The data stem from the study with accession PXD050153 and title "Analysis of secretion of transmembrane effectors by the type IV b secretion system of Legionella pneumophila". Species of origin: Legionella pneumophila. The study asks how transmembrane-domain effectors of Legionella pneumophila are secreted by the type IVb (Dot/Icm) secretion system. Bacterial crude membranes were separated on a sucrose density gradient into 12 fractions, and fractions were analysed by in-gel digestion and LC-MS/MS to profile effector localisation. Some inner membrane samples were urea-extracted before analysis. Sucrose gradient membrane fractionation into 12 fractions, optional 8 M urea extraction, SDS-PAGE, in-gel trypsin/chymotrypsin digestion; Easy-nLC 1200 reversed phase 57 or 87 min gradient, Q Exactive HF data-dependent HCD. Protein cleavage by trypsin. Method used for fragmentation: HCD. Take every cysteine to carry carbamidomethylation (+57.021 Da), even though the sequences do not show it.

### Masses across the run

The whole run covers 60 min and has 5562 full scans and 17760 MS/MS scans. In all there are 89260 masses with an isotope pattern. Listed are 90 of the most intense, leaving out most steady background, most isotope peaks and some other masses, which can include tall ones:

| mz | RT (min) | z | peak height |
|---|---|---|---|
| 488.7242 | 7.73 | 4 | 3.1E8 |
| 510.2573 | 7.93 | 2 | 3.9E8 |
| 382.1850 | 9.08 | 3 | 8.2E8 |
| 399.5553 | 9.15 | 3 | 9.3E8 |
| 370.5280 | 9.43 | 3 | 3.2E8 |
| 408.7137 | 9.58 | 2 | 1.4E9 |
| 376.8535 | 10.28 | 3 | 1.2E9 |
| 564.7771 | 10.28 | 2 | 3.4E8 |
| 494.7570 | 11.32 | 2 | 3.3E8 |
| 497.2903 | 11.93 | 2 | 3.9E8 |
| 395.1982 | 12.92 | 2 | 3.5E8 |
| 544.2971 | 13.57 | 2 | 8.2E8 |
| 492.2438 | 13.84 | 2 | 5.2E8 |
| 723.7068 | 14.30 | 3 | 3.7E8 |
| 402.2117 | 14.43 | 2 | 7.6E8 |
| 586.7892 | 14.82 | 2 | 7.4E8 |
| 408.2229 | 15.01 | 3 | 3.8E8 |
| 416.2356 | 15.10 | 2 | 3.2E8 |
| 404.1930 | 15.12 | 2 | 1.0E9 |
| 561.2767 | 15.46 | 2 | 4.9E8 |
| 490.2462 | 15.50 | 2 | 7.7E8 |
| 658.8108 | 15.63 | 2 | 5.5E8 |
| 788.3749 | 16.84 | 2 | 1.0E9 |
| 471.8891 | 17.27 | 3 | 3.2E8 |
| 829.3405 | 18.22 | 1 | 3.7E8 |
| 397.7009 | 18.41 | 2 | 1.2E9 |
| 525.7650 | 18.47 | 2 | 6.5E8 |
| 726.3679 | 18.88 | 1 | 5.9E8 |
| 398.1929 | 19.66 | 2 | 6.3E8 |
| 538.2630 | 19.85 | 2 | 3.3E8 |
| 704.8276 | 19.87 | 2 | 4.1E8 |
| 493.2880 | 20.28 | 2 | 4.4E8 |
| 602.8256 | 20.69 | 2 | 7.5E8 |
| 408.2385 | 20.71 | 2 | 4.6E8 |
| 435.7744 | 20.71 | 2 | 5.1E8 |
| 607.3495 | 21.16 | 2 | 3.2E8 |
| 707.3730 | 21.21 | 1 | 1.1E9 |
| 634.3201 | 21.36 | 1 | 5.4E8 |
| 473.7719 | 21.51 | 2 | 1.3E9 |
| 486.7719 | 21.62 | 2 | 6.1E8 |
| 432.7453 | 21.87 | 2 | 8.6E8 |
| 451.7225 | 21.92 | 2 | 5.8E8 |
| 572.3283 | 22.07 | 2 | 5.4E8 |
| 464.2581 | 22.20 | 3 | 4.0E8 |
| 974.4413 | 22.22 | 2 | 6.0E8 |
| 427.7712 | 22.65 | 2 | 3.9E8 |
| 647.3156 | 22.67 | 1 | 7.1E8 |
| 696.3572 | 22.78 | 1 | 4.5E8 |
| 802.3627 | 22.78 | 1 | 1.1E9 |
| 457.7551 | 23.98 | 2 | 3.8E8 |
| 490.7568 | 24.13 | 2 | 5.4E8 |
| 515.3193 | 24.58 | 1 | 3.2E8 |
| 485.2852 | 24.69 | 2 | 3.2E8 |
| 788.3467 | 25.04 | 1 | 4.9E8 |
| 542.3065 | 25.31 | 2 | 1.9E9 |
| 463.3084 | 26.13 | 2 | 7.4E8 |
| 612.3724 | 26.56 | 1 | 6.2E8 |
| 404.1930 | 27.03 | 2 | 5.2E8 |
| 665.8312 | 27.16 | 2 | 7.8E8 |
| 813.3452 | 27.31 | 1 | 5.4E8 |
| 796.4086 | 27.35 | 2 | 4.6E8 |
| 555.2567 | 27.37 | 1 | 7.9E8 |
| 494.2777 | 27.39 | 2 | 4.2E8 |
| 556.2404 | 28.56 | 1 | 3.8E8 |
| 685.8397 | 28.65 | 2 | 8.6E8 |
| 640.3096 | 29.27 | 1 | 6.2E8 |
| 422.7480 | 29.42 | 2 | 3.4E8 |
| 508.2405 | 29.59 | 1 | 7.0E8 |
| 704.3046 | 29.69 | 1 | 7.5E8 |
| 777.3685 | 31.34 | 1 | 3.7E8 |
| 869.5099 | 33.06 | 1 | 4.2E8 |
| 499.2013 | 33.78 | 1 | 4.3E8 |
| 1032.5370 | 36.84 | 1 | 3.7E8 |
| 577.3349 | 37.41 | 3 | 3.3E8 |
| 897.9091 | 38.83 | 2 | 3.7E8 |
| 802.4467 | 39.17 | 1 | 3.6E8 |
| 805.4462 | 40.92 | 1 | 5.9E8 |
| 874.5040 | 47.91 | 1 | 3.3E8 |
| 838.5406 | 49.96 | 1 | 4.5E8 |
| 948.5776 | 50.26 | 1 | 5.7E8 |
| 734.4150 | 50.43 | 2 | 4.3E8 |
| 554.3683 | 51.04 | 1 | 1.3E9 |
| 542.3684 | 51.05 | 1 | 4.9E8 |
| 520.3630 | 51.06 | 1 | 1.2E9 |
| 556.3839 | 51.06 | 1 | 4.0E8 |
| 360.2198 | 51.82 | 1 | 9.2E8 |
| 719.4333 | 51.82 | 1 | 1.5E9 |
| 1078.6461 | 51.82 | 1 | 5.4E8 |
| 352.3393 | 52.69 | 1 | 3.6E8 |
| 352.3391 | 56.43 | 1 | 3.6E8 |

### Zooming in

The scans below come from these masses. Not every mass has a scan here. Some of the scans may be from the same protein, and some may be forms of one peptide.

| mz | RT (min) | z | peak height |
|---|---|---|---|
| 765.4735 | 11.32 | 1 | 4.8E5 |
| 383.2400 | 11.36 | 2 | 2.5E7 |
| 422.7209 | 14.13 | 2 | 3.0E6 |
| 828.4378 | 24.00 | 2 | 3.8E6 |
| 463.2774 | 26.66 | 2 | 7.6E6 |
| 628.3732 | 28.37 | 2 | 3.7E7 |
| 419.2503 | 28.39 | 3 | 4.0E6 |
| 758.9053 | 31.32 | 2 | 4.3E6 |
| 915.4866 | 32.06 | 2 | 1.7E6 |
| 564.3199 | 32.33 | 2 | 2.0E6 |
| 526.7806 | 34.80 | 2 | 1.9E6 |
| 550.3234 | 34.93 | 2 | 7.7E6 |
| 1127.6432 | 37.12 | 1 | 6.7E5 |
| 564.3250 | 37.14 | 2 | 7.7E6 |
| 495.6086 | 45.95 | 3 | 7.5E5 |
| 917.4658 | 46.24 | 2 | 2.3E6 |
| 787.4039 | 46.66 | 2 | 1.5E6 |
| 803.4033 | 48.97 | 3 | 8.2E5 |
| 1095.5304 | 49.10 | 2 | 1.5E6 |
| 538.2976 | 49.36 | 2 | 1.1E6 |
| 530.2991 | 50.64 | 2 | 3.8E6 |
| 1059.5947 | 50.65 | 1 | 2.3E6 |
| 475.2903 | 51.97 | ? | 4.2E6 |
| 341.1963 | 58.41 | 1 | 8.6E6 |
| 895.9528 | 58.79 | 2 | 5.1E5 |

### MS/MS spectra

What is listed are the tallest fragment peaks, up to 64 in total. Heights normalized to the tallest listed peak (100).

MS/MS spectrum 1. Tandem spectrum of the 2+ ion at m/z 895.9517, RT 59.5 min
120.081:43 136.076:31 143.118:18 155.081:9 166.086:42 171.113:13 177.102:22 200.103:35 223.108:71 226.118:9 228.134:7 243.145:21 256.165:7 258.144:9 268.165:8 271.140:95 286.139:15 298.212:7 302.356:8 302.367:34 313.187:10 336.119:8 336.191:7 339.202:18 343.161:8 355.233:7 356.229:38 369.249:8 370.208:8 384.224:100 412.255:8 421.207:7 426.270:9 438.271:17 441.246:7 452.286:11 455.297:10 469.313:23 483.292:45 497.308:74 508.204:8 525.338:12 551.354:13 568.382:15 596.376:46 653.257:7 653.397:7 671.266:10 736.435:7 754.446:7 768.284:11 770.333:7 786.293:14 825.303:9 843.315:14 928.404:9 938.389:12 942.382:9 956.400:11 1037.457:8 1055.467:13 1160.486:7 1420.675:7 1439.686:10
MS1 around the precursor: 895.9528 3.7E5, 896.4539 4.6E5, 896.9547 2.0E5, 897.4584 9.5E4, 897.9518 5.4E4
Marked peaks: nothing assigned
Match: unassigned

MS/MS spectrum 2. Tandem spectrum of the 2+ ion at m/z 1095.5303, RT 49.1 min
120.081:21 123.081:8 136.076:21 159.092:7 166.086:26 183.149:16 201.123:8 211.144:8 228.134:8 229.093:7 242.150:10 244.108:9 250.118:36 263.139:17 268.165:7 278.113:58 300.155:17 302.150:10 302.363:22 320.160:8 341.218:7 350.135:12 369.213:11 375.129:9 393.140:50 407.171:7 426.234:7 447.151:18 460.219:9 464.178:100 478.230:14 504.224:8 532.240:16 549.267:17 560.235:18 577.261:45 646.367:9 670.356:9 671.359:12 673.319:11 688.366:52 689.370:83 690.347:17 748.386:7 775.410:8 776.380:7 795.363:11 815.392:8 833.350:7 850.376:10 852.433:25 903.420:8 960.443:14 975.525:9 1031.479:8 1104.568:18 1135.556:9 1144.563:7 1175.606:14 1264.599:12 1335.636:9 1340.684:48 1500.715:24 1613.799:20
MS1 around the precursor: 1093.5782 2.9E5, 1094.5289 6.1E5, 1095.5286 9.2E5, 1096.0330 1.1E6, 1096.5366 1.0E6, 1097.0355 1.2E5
Marked peaks:
y1 +F: 166.086
y8: 903.420
y9 +G: 960.443
y10 +A: 1031.479
y11 +L: 1144.563
y13 +PV: 1340.684
y14 +C: 1500.715
y15 +L: 1613.799
b2 +NY: 278.113
b3 +D: 393.140
b4 +A: 464.178
b5 +I: 577.261
b6 +L: 690.347
b7 +C: 850.376
b3-H2O: 375.129
b4-NH3: 447.151
b5-NH3: 560.235
b6-NH3: 673.319
b7-NH3: 833.350
a2: 250.118
a5: 549.267
SI internal: 201.123
LAG internal: 242.150
DAI internal: 300.155
VLAG internal: 341.218
YDA internal: 350.135
immonium F: 120.081
immonium Y: 136.076
Match: NYDAILCPVLAGHAESIEAF
How sure: secure
Other candidates: none close
Source protein: Carboxylesterase (NCTC12000_03043, A0A378K8H1)

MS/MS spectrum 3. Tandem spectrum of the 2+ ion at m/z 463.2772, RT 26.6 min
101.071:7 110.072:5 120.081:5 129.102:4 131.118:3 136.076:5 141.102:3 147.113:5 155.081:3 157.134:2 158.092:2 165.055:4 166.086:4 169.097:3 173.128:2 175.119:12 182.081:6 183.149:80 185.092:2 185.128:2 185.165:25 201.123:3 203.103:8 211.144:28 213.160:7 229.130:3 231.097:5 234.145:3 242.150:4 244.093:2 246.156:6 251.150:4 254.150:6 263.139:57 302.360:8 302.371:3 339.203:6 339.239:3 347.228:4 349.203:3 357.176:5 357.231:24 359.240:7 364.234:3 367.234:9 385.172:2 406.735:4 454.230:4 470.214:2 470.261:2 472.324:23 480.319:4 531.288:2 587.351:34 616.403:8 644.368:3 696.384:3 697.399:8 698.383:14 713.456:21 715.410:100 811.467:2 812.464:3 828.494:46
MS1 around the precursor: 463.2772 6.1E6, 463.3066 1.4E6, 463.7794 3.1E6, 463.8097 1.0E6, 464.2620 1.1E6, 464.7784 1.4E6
Marked peaks:
y1 +R: 175.119
y2 +A: 246.156
y3 +I: 359.240
y4 +L: 472.324
y5 +D: 587.351
y6 +Q: 715.410
y7 +L: 828.494
b2 +PL: 211.144
b3 +Q: 339.203
b4 +D: 454.230
y1-NH3: 158.092
y2-NH3: 229.130
y6-H2O: 697.399
y6-NH3: 698.383
y6-H2O^2: 349.203
y7-NH3: 811.467
a2: 183.149
IA-CO internal: 157.134
IA internal: 185.128
LQ internal: 242.150
QD internal: 244.093
LQD internal: 357.176
LQDL internal: 470.261
immonium Q: 101.071
Match: PLQDLIAR
How sure: probable
Other candidates: none close
Source protein: Lipoprotein (JBJ86_06510, A0AAN5Q350)

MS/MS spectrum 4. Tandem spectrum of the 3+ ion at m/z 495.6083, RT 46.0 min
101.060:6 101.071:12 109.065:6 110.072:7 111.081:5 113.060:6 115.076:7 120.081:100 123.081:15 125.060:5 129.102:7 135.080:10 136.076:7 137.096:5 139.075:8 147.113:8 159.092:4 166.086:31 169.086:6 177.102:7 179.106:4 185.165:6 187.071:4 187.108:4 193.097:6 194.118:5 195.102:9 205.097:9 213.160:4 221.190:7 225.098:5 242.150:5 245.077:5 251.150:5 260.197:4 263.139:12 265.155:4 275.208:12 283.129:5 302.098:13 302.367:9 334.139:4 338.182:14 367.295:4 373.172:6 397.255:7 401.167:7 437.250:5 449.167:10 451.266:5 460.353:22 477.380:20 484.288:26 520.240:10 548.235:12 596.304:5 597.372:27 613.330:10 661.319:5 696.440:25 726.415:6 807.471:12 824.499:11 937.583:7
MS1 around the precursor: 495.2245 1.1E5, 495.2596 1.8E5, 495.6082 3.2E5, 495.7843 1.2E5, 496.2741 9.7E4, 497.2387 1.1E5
Marked peaks:
y1 +K: 147.113
y2 +I: 260.197
y3 +H: 397.255
y4 +S: 484.288
y5 +I: 597.372
y6 +V: 696.440
y7 +Q: 824.499
y8 +L: 937.583
b2 +FG: 205.097
b3 +E: 334.139
b4 +D: 449.167
b5 +V: 548.235
b6 +L: 661.319
y1-H2O: 129.102
y7-NH3: 807.471
a2: 177.102
a5: 520.240
VL-CO internal: 185.165
GE internal: 187.071
VL internal: 213.160
SH internal: 225.098
LQ internal: 242.150
ED internal: 245.077
HI internal: 251.150
GED internal: 302.098
ISH internal: 338.182
GEDV internal: 401.167
VISH internal: 437.250
ISHI internal: 451.266
immonium Q: 101.071
immonium H: 110.072
immonium F: 120.081
Match: FGEDVLQVISHIK
How sure: secure
Other candidates: none close
Source protein: Efflux RND transporter permease subunit (JBJ86_13820, A0AAN5PIV8)

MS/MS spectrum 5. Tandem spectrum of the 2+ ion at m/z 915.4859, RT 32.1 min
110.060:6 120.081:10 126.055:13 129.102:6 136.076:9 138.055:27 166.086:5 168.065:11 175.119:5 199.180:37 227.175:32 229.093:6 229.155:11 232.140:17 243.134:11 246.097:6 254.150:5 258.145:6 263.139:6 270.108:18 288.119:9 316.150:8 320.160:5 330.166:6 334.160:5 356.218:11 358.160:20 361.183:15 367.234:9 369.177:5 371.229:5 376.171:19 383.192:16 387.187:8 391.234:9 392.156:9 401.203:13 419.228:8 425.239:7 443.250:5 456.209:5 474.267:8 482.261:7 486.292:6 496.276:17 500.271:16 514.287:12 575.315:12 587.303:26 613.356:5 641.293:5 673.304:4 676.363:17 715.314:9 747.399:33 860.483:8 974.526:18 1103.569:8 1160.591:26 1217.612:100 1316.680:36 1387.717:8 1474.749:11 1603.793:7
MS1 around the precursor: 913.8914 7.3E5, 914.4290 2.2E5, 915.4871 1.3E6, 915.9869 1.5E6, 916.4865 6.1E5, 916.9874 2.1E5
Marked peaks:
y1 +R: 175.119
y2 +G: 232.140
y3 +E: 361.183
y4 +I: 474.267
y5 +T: 575.315
y6 +T: 676.363
y7 +A: 747.399
y8 +I: 860.483
y9 +N: 974.526
y10 +E: 1103.569
y11 +G: 1160.591
y12 +G: 1217.612
y13 +V: 1316.680
y14 +A: 1387.717
y15 +S: 1474.749
y16 +E: 1603.793
b2 +II: 227.175
b3 +E: 356.218
b4 +S: 443.250
b5 +A: 514.287
b6 +V: 613.356
b4-H2O: 425.239
b5-H2O: 496.276
a2: 199.180
a5: 486.292
IE internal: 243.134
SAV internal: 258.145
ESA-H2O internal: 270.108
ESA internal: 288.119
IES internal: 330.166
ESAV internal: 387.187
IESA internal: 401.203
Match: IIESAVGGENIATTIEGR
How sure: secure
Other candidates: none close
Source protein: Efflux RND transporter permease subunit (JBJ86_13820, A0AAN5PIV8)

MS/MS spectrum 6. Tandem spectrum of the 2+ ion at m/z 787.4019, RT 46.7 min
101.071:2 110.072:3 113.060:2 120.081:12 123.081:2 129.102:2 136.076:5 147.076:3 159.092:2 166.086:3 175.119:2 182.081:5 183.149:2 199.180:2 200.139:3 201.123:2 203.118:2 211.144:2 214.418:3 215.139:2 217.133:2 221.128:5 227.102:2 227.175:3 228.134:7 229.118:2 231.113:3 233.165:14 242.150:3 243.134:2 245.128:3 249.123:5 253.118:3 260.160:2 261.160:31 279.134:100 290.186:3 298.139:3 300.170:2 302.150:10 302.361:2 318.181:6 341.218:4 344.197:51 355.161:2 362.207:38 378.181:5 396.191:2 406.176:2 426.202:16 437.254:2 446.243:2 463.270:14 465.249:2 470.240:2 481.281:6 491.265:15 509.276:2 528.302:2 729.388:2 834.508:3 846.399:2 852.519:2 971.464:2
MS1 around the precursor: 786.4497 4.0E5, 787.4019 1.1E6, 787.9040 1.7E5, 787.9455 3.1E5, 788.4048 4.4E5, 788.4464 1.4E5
Marked peaks: nothing assigned
Match: no confident match

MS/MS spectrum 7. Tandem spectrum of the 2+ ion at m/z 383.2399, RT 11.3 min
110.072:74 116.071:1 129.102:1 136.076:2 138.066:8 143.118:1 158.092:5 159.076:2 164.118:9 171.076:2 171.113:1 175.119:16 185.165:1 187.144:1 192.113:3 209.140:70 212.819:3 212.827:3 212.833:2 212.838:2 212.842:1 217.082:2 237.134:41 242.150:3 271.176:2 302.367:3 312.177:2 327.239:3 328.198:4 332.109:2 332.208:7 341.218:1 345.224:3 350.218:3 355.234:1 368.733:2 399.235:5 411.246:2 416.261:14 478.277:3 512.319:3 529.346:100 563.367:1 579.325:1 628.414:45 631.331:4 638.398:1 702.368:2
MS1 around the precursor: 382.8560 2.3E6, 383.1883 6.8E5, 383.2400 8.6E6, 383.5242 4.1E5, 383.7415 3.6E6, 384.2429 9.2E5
Marked peaks:
y1 +R: 175.119
y3 +GI: 345.224
y4 +A: 416.261
y5 +I: 529.346
y6 +V: 628.414
b2 +HV: 237.134
b3 +I: 350.218
b5 +AG: 478.277
y1-NH3: 158.092
y2-NH3: 271.176
y3-NH3: 328.198
y4-NH3: 399.235
y5-NH3: 512.319
b3-H2O: 332.208
a2: 209.140
GI-CO internal: 143.118
GI internal: 171.113
IAG internal: 242.150
VIAG internal: 341.218
IAGI internal: 355.234
immonium H: 110.072
Match: HVIAGIR
How sure: secure
Other candidates: none close
Source protein: Succinate dehydrogenase cytochrome b556 subunit (sdhC, Q5ZY45)

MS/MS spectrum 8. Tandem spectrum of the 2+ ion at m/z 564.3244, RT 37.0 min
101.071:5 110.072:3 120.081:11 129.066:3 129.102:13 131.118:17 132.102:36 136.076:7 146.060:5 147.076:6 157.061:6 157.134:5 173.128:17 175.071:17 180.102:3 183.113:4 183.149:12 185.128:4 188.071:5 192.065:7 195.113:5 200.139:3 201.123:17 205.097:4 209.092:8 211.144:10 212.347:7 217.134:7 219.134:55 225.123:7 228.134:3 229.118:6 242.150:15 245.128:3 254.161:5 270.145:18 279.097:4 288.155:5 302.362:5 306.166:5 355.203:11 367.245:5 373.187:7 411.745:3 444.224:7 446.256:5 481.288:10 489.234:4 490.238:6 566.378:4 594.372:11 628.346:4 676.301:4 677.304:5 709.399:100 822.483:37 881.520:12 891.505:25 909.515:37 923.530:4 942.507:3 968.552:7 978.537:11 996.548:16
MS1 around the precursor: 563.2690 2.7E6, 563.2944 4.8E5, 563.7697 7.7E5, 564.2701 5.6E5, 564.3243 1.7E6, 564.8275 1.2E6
Marked peaks:
y1 +L: 132.102
y2 +S: 219.134
y3 +S: 306.166
b2 +RP: 254.161
b3 +I: 367.245
b4 +N: 481.288
b5 +L: 594.372
b6 +D: 709.399
b6^2: 355.203
b7 +L: 822.483
b7^2: 411.745
b8 +S: 909.515
b9 +S: 996.548
y2-H2O: 201.123
y3-H2O: 288.155
b8-H2O: 891.505
b8-H2O^2: 446.256
b9-H2O: 978.537
a5: 566.378
a8: 881.520
a9: 968.552
SS-CO internal: 147.076
SS-H2O internal: 157.061
SS internal: 175.071
PI-CO internal: 183.149
IN-CO internal: 200.139
PI internal: 211.144
IN internal: 228.134
LD internal: 229.118
Match: RPINLDLSSL
How sure: secure
Other candidates: none close
Source protein: Succinate dehydrogenase cytochrome b556 subunit (sdhC, Q5ZY45)

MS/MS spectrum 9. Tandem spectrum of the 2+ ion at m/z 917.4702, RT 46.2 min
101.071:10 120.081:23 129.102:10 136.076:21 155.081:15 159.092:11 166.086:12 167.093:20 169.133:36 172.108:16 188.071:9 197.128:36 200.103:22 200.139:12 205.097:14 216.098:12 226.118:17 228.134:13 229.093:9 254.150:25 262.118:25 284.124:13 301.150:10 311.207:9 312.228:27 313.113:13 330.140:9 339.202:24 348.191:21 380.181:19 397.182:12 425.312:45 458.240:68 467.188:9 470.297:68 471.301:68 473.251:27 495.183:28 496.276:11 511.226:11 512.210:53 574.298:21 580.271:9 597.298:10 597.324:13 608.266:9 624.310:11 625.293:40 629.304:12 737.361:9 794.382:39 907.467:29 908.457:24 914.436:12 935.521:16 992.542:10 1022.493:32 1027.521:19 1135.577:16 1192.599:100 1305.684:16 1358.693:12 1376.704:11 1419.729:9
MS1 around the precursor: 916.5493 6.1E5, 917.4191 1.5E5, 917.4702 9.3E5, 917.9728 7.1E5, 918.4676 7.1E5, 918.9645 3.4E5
Marked peaks:
y1 +W: 205.097
y2 +G: 262.118
y4 +PV: 458.240
b5: 496.276
b6 +T: 597.324
b9 +PQL: 935.521
b10 +G: 992.542
b14: 1376.704
y14-H2O: 1419.729
b14-H2O: 1358.693
immonium Q: 101.071
immonium W: 159.092
Match: LPEGVTPQLGPDATPVGW
How sure: probable
Other candidates: none close
Source protein: Efflux RND transporter permease subunit (JBJ86_13820, A0AAN5PIV8)

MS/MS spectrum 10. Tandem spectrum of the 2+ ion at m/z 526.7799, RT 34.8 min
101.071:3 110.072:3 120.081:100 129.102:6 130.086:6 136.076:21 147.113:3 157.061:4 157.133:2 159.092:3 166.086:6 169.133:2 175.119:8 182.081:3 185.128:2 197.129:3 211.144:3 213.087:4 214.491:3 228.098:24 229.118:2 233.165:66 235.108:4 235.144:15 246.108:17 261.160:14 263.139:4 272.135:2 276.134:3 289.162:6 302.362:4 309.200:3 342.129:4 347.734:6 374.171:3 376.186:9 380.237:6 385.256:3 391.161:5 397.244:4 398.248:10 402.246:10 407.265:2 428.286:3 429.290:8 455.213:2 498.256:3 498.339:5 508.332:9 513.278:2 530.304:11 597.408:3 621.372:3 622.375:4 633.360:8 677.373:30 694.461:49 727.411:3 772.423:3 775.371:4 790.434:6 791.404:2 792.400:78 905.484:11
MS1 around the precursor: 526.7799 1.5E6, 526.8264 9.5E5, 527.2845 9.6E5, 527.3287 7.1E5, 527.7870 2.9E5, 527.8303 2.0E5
Marked peaks:
y1 +R: 175.119
y2 +N: 289.162
y3 +I: 402.246
y4 +Q: 530.304
y5 +F: 677.373
y6 +D: 792.400
y7 +L: 905.484
b2 +FL: 261.160
b3 +D: 376.186
y2-NH3: 272.135
y4-NH3: 513.278
y6-NH3: 775.371
a2: 233.165
LD internal: 229.118
FQ internal: 276.134
DFQ internal: 391.161
immonium Q: 101.071
immonium F: 120.081
Match: FLDFQINR
How sure: secure
Other candidates: none close
Source protein: Efflux RND transporter permease subunit (JBJ86_13820, A0AAN5PIV8)

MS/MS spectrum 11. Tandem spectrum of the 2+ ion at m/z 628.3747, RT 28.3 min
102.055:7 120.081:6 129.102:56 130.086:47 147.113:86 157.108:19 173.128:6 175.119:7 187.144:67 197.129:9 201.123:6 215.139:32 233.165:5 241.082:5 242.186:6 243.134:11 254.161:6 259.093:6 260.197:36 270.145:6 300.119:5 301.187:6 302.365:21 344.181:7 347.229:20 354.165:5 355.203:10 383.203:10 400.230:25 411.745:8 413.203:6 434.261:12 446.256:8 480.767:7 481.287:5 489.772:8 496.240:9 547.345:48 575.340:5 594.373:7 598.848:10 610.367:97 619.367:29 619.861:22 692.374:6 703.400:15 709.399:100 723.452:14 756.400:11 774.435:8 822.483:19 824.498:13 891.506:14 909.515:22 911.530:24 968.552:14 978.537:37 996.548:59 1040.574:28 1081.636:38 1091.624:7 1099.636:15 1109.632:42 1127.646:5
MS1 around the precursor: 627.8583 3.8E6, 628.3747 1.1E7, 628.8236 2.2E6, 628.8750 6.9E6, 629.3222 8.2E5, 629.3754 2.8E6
Compared with scan 8, this peptide measures about 128.10 Da heavier. Shared peaks include scan 8's b4, b5, b6, b6^2, b7, b7^2, b8 and b9. Moved by the same mass: that scan's y1 to 260.197 (y2 here), y2 to 347.229 (y3 here), y3 to 434.261 (y4 here).
Marked peaks:
y1 +K: 147.113
y2 +L: 260.197
y3 +S: 347.229
y4 +S: 434.261
y5 +L: 547.345
y10: 1099.636
b2 +RP: 254.161
b4 +IN: 481.287
b5 +L: 594.373
b6 +D: 709.399
b6^2: 355.203
b7 +L: 822.483
b7^2: 411.745
b8 +S: 909.515
b9 +S: 996.548
b10 +L: 1109.632
y1-H2O: 129.102
y1-NH3: 130.086
y2-H2O: 242.186
b6-NH3: 692.374
b8-H2O: 891.506
b8-H2O^2: 446.256
b9-H2O: 978.537
b9-H2O^2: 489.772
b10-H2O: 1091.624
a9: 968.552
a10: 1081.636
precursor-H2O^2: 619.367
precursor-NH3^2: 619.861
LS-CO internal: 173.128
LS internal: 201.123
Match: RPINLDLSSLK
How sure: secure
Other candidates: none close
Source protein: Succinate dehydrogenase cytochrome b556 subunit (sdhC, Q5ZY45)

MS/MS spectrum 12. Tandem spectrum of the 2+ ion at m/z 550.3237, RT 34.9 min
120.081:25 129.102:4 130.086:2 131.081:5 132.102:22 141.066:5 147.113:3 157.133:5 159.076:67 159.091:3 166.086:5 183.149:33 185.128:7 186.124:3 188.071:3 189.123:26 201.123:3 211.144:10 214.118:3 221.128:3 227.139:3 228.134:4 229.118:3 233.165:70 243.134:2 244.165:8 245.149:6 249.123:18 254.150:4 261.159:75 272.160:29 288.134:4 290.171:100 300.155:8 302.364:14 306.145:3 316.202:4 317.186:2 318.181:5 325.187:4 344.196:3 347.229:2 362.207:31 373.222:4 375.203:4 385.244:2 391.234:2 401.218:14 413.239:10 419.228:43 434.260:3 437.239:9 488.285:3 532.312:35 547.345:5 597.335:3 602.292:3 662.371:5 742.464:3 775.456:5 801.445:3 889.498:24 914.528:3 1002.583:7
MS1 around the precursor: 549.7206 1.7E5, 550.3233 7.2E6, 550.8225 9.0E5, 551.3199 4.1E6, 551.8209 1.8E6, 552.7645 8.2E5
Relative to scan 11, this peptide measures about 156.10 Da lighter. The peaks in common include scan 11's y1, y3, y4 and y5. Moved by the same mass: scan 11's b4 to 325.187 (b3 here).
Marked peaks:
y1 +K: 147.113
y3 +SL: 347.229
y4 +S: 434.260
y5 +L: 547.345
y6 +D: 662.371
y7 +L: 775.456
y8 +N: 889.498
y9 +I: 1002.583
b2 +PI: 211.144
b3 +N: 325.187
y1-H2O: 129.102
y1-NH3: 130.086
a2: 183.149
Match: PINLDLSSLK
How sure: probable
Other candidates: none close
Source protein: Succinate dehydrogenase cytochrome b556 subunit (sdhC, Q5ZY45)

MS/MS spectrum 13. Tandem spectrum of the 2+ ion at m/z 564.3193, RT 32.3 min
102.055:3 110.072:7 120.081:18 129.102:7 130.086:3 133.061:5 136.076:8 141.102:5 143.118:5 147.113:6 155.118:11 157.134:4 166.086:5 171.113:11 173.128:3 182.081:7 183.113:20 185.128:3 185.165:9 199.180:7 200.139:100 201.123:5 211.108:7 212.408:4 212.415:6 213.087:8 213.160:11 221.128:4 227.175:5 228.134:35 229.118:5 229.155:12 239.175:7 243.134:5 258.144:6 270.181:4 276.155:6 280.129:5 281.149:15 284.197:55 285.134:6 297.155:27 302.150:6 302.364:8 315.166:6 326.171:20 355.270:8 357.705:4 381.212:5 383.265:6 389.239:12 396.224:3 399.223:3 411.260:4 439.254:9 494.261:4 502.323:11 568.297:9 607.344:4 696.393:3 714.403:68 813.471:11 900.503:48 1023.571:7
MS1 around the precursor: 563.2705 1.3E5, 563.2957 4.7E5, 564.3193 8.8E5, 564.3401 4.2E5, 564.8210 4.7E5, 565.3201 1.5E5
Marked peaks:
y1 +K: 147.113
y2 +E: 276.155
y3 +I: 389.239
y4 +I: 502.323
y6 +PD: 714.403
y6^2: 357.705
y7 +V: 813.471
y8 +S: 900.503
b2 +NL: 228.134
b3 +S: 315.166
y1-H2O: 129.102
y1-NH3: 130.086
y2-H2O: 258.144
y6-H2O: 696.393
b2-NH3: 211.108
b3-H2O: 297.155
b4-H2O: 396.224
b5-NH3: 494.261
a2: 200.139
LS-CO internal: 173.128
LS-H2O internal: 183.113
II-CO internal: 199.180
LS internal: 201.123
PD internal: 213.087
II internal: 227.175
DI internal: 229.118
IE internal: 243.134
PDI internal: 326.171
PDII internal: 439.254
PDIIE internal: 568.297
immonium E: 102.055
Match: NLSVPDIIEK
How sure: secure
Other candidates: none close
Source protein: Efflux RND transporter permease subunit (JBJ86_13820, A0AAN5PIV8)

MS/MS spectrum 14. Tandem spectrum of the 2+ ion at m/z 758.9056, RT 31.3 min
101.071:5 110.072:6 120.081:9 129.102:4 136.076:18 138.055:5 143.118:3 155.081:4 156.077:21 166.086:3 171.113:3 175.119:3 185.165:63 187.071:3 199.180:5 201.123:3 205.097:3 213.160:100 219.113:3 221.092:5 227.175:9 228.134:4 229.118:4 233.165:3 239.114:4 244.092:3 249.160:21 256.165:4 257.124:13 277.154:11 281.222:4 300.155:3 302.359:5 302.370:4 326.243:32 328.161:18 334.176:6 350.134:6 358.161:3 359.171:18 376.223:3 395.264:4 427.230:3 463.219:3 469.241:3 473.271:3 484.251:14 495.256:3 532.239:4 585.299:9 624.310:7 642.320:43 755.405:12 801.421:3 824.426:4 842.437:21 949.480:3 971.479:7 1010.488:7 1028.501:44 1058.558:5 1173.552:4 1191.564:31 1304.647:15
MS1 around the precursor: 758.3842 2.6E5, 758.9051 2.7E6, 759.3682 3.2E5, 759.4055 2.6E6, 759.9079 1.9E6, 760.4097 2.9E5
Marked peaks: nothing assigned
Match: unidentified

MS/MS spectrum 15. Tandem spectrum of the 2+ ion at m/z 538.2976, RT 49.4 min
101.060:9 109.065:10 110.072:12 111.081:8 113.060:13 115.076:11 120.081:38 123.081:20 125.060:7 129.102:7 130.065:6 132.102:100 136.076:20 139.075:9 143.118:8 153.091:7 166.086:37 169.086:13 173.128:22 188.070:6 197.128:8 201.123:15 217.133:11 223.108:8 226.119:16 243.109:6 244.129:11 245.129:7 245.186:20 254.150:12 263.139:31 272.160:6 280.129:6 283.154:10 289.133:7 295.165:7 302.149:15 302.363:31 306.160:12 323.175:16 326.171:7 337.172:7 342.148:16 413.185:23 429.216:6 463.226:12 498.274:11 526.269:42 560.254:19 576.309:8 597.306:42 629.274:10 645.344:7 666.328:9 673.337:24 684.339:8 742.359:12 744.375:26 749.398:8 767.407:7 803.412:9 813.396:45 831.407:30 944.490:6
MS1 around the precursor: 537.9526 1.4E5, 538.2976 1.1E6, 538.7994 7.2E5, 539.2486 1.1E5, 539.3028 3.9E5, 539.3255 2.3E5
Marked peaks:
y1 +L: 132.102
y2 +I: 245.186
b2 +FP: 245.129
b5 +PM(ox)A: 560.254
b6 +I: 673.337
b7 +A: 744.375
b8 +S: 831.407
b9 +I: 944.490
b8-CH4SO: 767.407
b8-H2O: 813.396
a2: 217.133
a6: 645.344
a8: 803.412
IAS-H2O internal: 254.150
IAS internal: 272.160
PPM(ox) internal: 342.148
PPM(ox)A internal: 413.185
PM(ox)AI internal: 429.216
PPM(ox)AI internal: 526.269
PPM(ox)AIA internal: 597.306
immonium F: 120.081
Match: FPPM(ox)AIASIL
How sure: secure
Other candidates: none close
Source protein: Succinate dehydrogenase cytochrome b556 subunit (sdhC, Q5ZY45)

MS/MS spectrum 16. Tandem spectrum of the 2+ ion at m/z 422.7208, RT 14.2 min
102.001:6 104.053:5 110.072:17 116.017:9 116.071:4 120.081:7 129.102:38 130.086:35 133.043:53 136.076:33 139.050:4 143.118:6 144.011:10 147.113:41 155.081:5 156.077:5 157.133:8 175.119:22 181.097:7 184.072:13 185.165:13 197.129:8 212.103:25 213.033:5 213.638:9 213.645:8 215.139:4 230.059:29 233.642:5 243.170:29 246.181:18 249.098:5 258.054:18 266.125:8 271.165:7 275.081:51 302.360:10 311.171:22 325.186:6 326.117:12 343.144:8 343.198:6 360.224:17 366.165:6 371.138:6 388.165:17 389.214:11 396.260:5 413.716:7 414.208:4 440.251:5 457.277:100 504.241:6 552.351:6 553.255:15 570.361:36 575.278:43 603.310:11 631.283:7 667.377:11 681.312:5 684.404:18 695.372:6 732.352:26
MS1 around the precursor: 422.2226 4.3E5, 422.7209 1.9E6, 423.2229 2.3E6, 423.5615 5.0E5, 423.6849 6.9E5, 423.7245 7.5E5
Marked peaks:
y1 +K: 147.113
y2 +V: 246.181
y3 +N: 360.224
y4 +P: 457.277
y5 +L: 570.361
y6 +N: 684.404
b2 +CN: 275.081
b3 +L: 388.165
y1-H2O: 129.102
y1-NH3: 130.086
y3-NH3: 343.198
y4-NH3: 440.251
y6-NH3: 667.377
b2-NH3: 258.054
b3-NH3: 371.138
a1: 133.043
precursor-H2O^2: 413.716
precursor-NH3^2: 414.208
PN internal: 212.103
PNV internal: 311.171
NLP internal: 325.186
Match: CNLPNVK
How sure: secure
Other candidates: none close
Source protein: Carboxylesterase (NCTC12000_03043, A0A378K8H1)

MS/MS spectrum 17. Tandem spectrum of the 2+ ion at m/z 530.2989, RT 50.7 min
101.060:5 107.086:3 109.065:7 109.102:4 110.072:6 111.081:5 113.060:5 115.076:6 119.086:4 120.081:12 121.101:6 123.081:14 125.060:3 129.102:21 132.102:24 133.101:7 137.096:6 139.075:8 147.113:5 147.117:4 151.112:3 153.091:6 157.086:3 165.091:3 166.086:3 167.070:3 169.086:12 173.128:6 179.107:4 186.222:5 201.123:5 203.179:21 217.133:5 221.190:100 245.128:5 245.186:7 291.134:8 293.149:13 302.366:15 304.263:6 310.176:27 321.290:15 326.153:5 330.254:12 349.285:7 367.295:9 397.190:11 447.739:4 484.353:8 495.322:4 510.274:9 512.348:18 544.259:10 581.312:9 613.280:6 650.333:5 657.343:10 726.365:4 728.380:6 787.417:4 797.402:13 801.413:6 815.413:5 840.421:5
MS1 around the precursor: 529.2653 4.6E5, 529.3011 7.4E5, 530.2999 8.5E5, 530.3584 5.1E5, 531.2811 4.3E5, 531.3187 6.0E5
Against scan 15, the neutral mass is about 16.00 Da lighter. Shared peaks include scan 15's b2, y1 and y2. Moved by the same mass: scan 15's b5 to 544.259, b6 to 657.343, b7 to 728.380, b8 to 815.413.
Marked peaks:
y1 +L: 132.102
y2 +I: 245.186
b2 +FP: 245.128
b5 +PMA: 544.259
b6 +I: 657.343
b7 +A: 728.380
b8 +S: 815.413
b8-H2O: 797.402
a2: 217.133
a8: 787.417
immonium F: 120.081
Match: FPPMAIASIL
How sure: secure
Other candidates: none close
Source protein: Succinate dehydrogenase cytochrome b556 subunit (sdhC, Q5ZY45)

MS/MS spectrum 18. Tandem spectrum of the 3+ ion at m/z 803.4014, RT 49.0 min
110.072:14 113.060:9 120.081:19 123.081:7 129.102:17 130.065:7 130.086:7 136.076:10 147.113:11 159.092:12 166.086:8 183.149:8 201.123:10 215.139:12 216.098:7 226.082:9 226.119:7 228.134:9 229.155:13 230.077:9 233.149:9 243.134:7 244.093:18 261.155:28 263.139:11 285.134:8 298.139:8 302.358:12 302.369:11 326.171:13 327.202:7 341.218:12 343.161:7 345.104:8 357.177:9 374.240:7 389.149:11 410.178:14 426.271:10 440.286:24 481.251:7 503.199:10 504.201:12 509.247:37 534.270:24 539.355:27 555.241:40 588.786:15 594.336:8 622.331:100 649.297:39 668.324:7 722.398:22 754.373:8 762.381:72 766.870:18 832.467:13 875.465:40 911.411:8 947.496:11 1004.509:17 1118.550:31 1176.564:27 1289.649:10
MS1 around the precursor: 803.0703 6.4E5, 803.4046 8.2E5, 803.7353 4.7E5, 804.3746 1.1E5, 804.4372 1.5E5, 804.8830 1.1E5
Marked peaks:
y1 +K: 147.113
y2 +N: 261.155
y3 +I: 374.240
y4 +C: 534.270
y5 +D: 649.297
y6 +I: 762.381
y7 +I: 875.465
y8 +E: 1004.509
y9 +N: 1118.550
b4: 410.178
b5 +V: 509.247
b6 +L: 622.331
b8 +PL: 832.467
b9 +D: 947.496
b11 +ND: 1176.564
b11^2: 588.786
b12 +L: 1289.649
b14^2 +NE: 766.870
y1-H2O: 129.102
y1-NH3: 130.086
a5: 481.251
a6: 594.336
EI-CO internal: 215.139
NE-CO internal: 216.098
NE-H2O internal: 226.082
LN internal: 228.134
DN internal: 230.077
EI internal: 243.134
NE internal: 244.093
PLD internal: 326.171
LDN internal: 343.161
DND internal: 345.104
LNE internal: 357.177
IDC internal: 389.149
PLDND internal: 555.241
PLDNDL internal: 668.324
immonium H: 110.072
Match: NSAHVLPLDNDLNEIIDCINK via the M+1 peak
How sure: secure
Other candidates: none close
Source protein: Carboxylesterase (NCTC12000_03043, A0A378K8H1)

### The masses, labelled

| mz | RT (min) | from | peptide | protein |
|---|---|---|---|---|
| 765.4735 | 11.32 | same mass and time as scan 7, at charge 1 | HVIAGIR | sdhC |
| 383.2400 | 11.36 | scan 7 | HVIAGIR | sdhC |
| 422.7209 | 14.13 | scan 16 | CNLPNVK | Carboxylesterase (A0A378K8H1) |
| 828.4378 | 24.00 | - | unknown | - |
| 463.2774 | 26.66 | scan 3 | PLQDLIAR | Lipoprotein (A0AAN5Q350) |
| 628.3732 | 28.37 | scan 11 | RPINLDLSSLK | sdhC |
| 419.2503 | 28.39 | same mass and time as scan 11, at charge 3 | RPINLDLSSLK | sdhC |
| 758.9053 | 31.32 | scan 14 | unknown | - |
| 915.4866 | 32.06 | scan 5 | IIESAVGGENIATTIEGR | Efflux RND transporter permease subunit (A0AAN5PIV8) |
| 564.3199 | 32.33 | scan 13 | NLSVPDIIEK | Efflux RND transporter permease subunit (A0AAN5PIV8) |
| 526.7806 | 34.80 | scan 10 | FLDFQINR | Efflux RND transporter permease subunit (A0AAN5PIV8) |
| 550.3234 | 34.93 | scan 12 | PINLDLSSLK | sdhC |
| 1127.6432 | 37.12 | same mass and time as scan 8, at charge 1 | RPINLDLSSL | sdhC |
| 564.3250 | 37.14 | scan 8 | RPINLDLSSL | sdhC |
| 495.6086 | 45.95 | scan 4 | FGEDVLQVISHIK | Efflux RND transporter permease subunit (A0AAN5PIV8) |
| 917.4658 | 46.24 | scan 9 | LPEGVTPQLGPDATPVGW | Efflux RND transporter permease subunit (A0AAN5PIV8) |
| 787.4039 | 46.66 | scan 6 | unknown | - |
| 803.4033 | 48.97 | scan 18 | NSAHVLPLDNDLNEIIDCINK via the M+1 peak | Carboxylesterase (A0A378K8H1) |
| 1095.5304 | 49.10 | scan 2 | NYDAILCPVLAGHAESIEAF | Carboxylesterase (A0A378K8H1) |
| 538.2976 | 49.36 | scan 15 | FPPM(ox)AIASIL | sdhC |
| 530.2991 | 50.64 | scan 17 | FPPMAIASIL | sdhC |
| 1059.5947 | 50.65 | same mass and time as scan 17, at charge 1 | FPPMAIASIL | sdhC |
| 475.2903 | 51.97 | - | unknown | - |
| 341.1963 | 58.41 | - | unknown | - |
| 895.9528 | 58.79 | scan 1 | unknown | - |

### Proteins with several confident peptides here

- Scans 2, 16 and 18: 3 peptides of Carboxylesterase (NCTC12000_03043, A0A378K8H1). These scans cover residues 75-94, 240-246 and 252-272 of its 274 residues.
- Scans 4, 5, 9, 10 and 13: 5 peptides of Efflux RND transporter permease subunit (JBJ86_13820, A0AAN5PIV8). These scans cover residues 121-138, 200-209, 293-305, 718-725 and 741-758 of its 1042 residues.
- Scans 7, 8, 11, 12, 15 and 17: 5 peptides of Succinate dehydrogenase cytochrome b556 subunit (sdhC, Q5ZY45). These scans cover residues 11-31 and 86-92 of its 130 residues.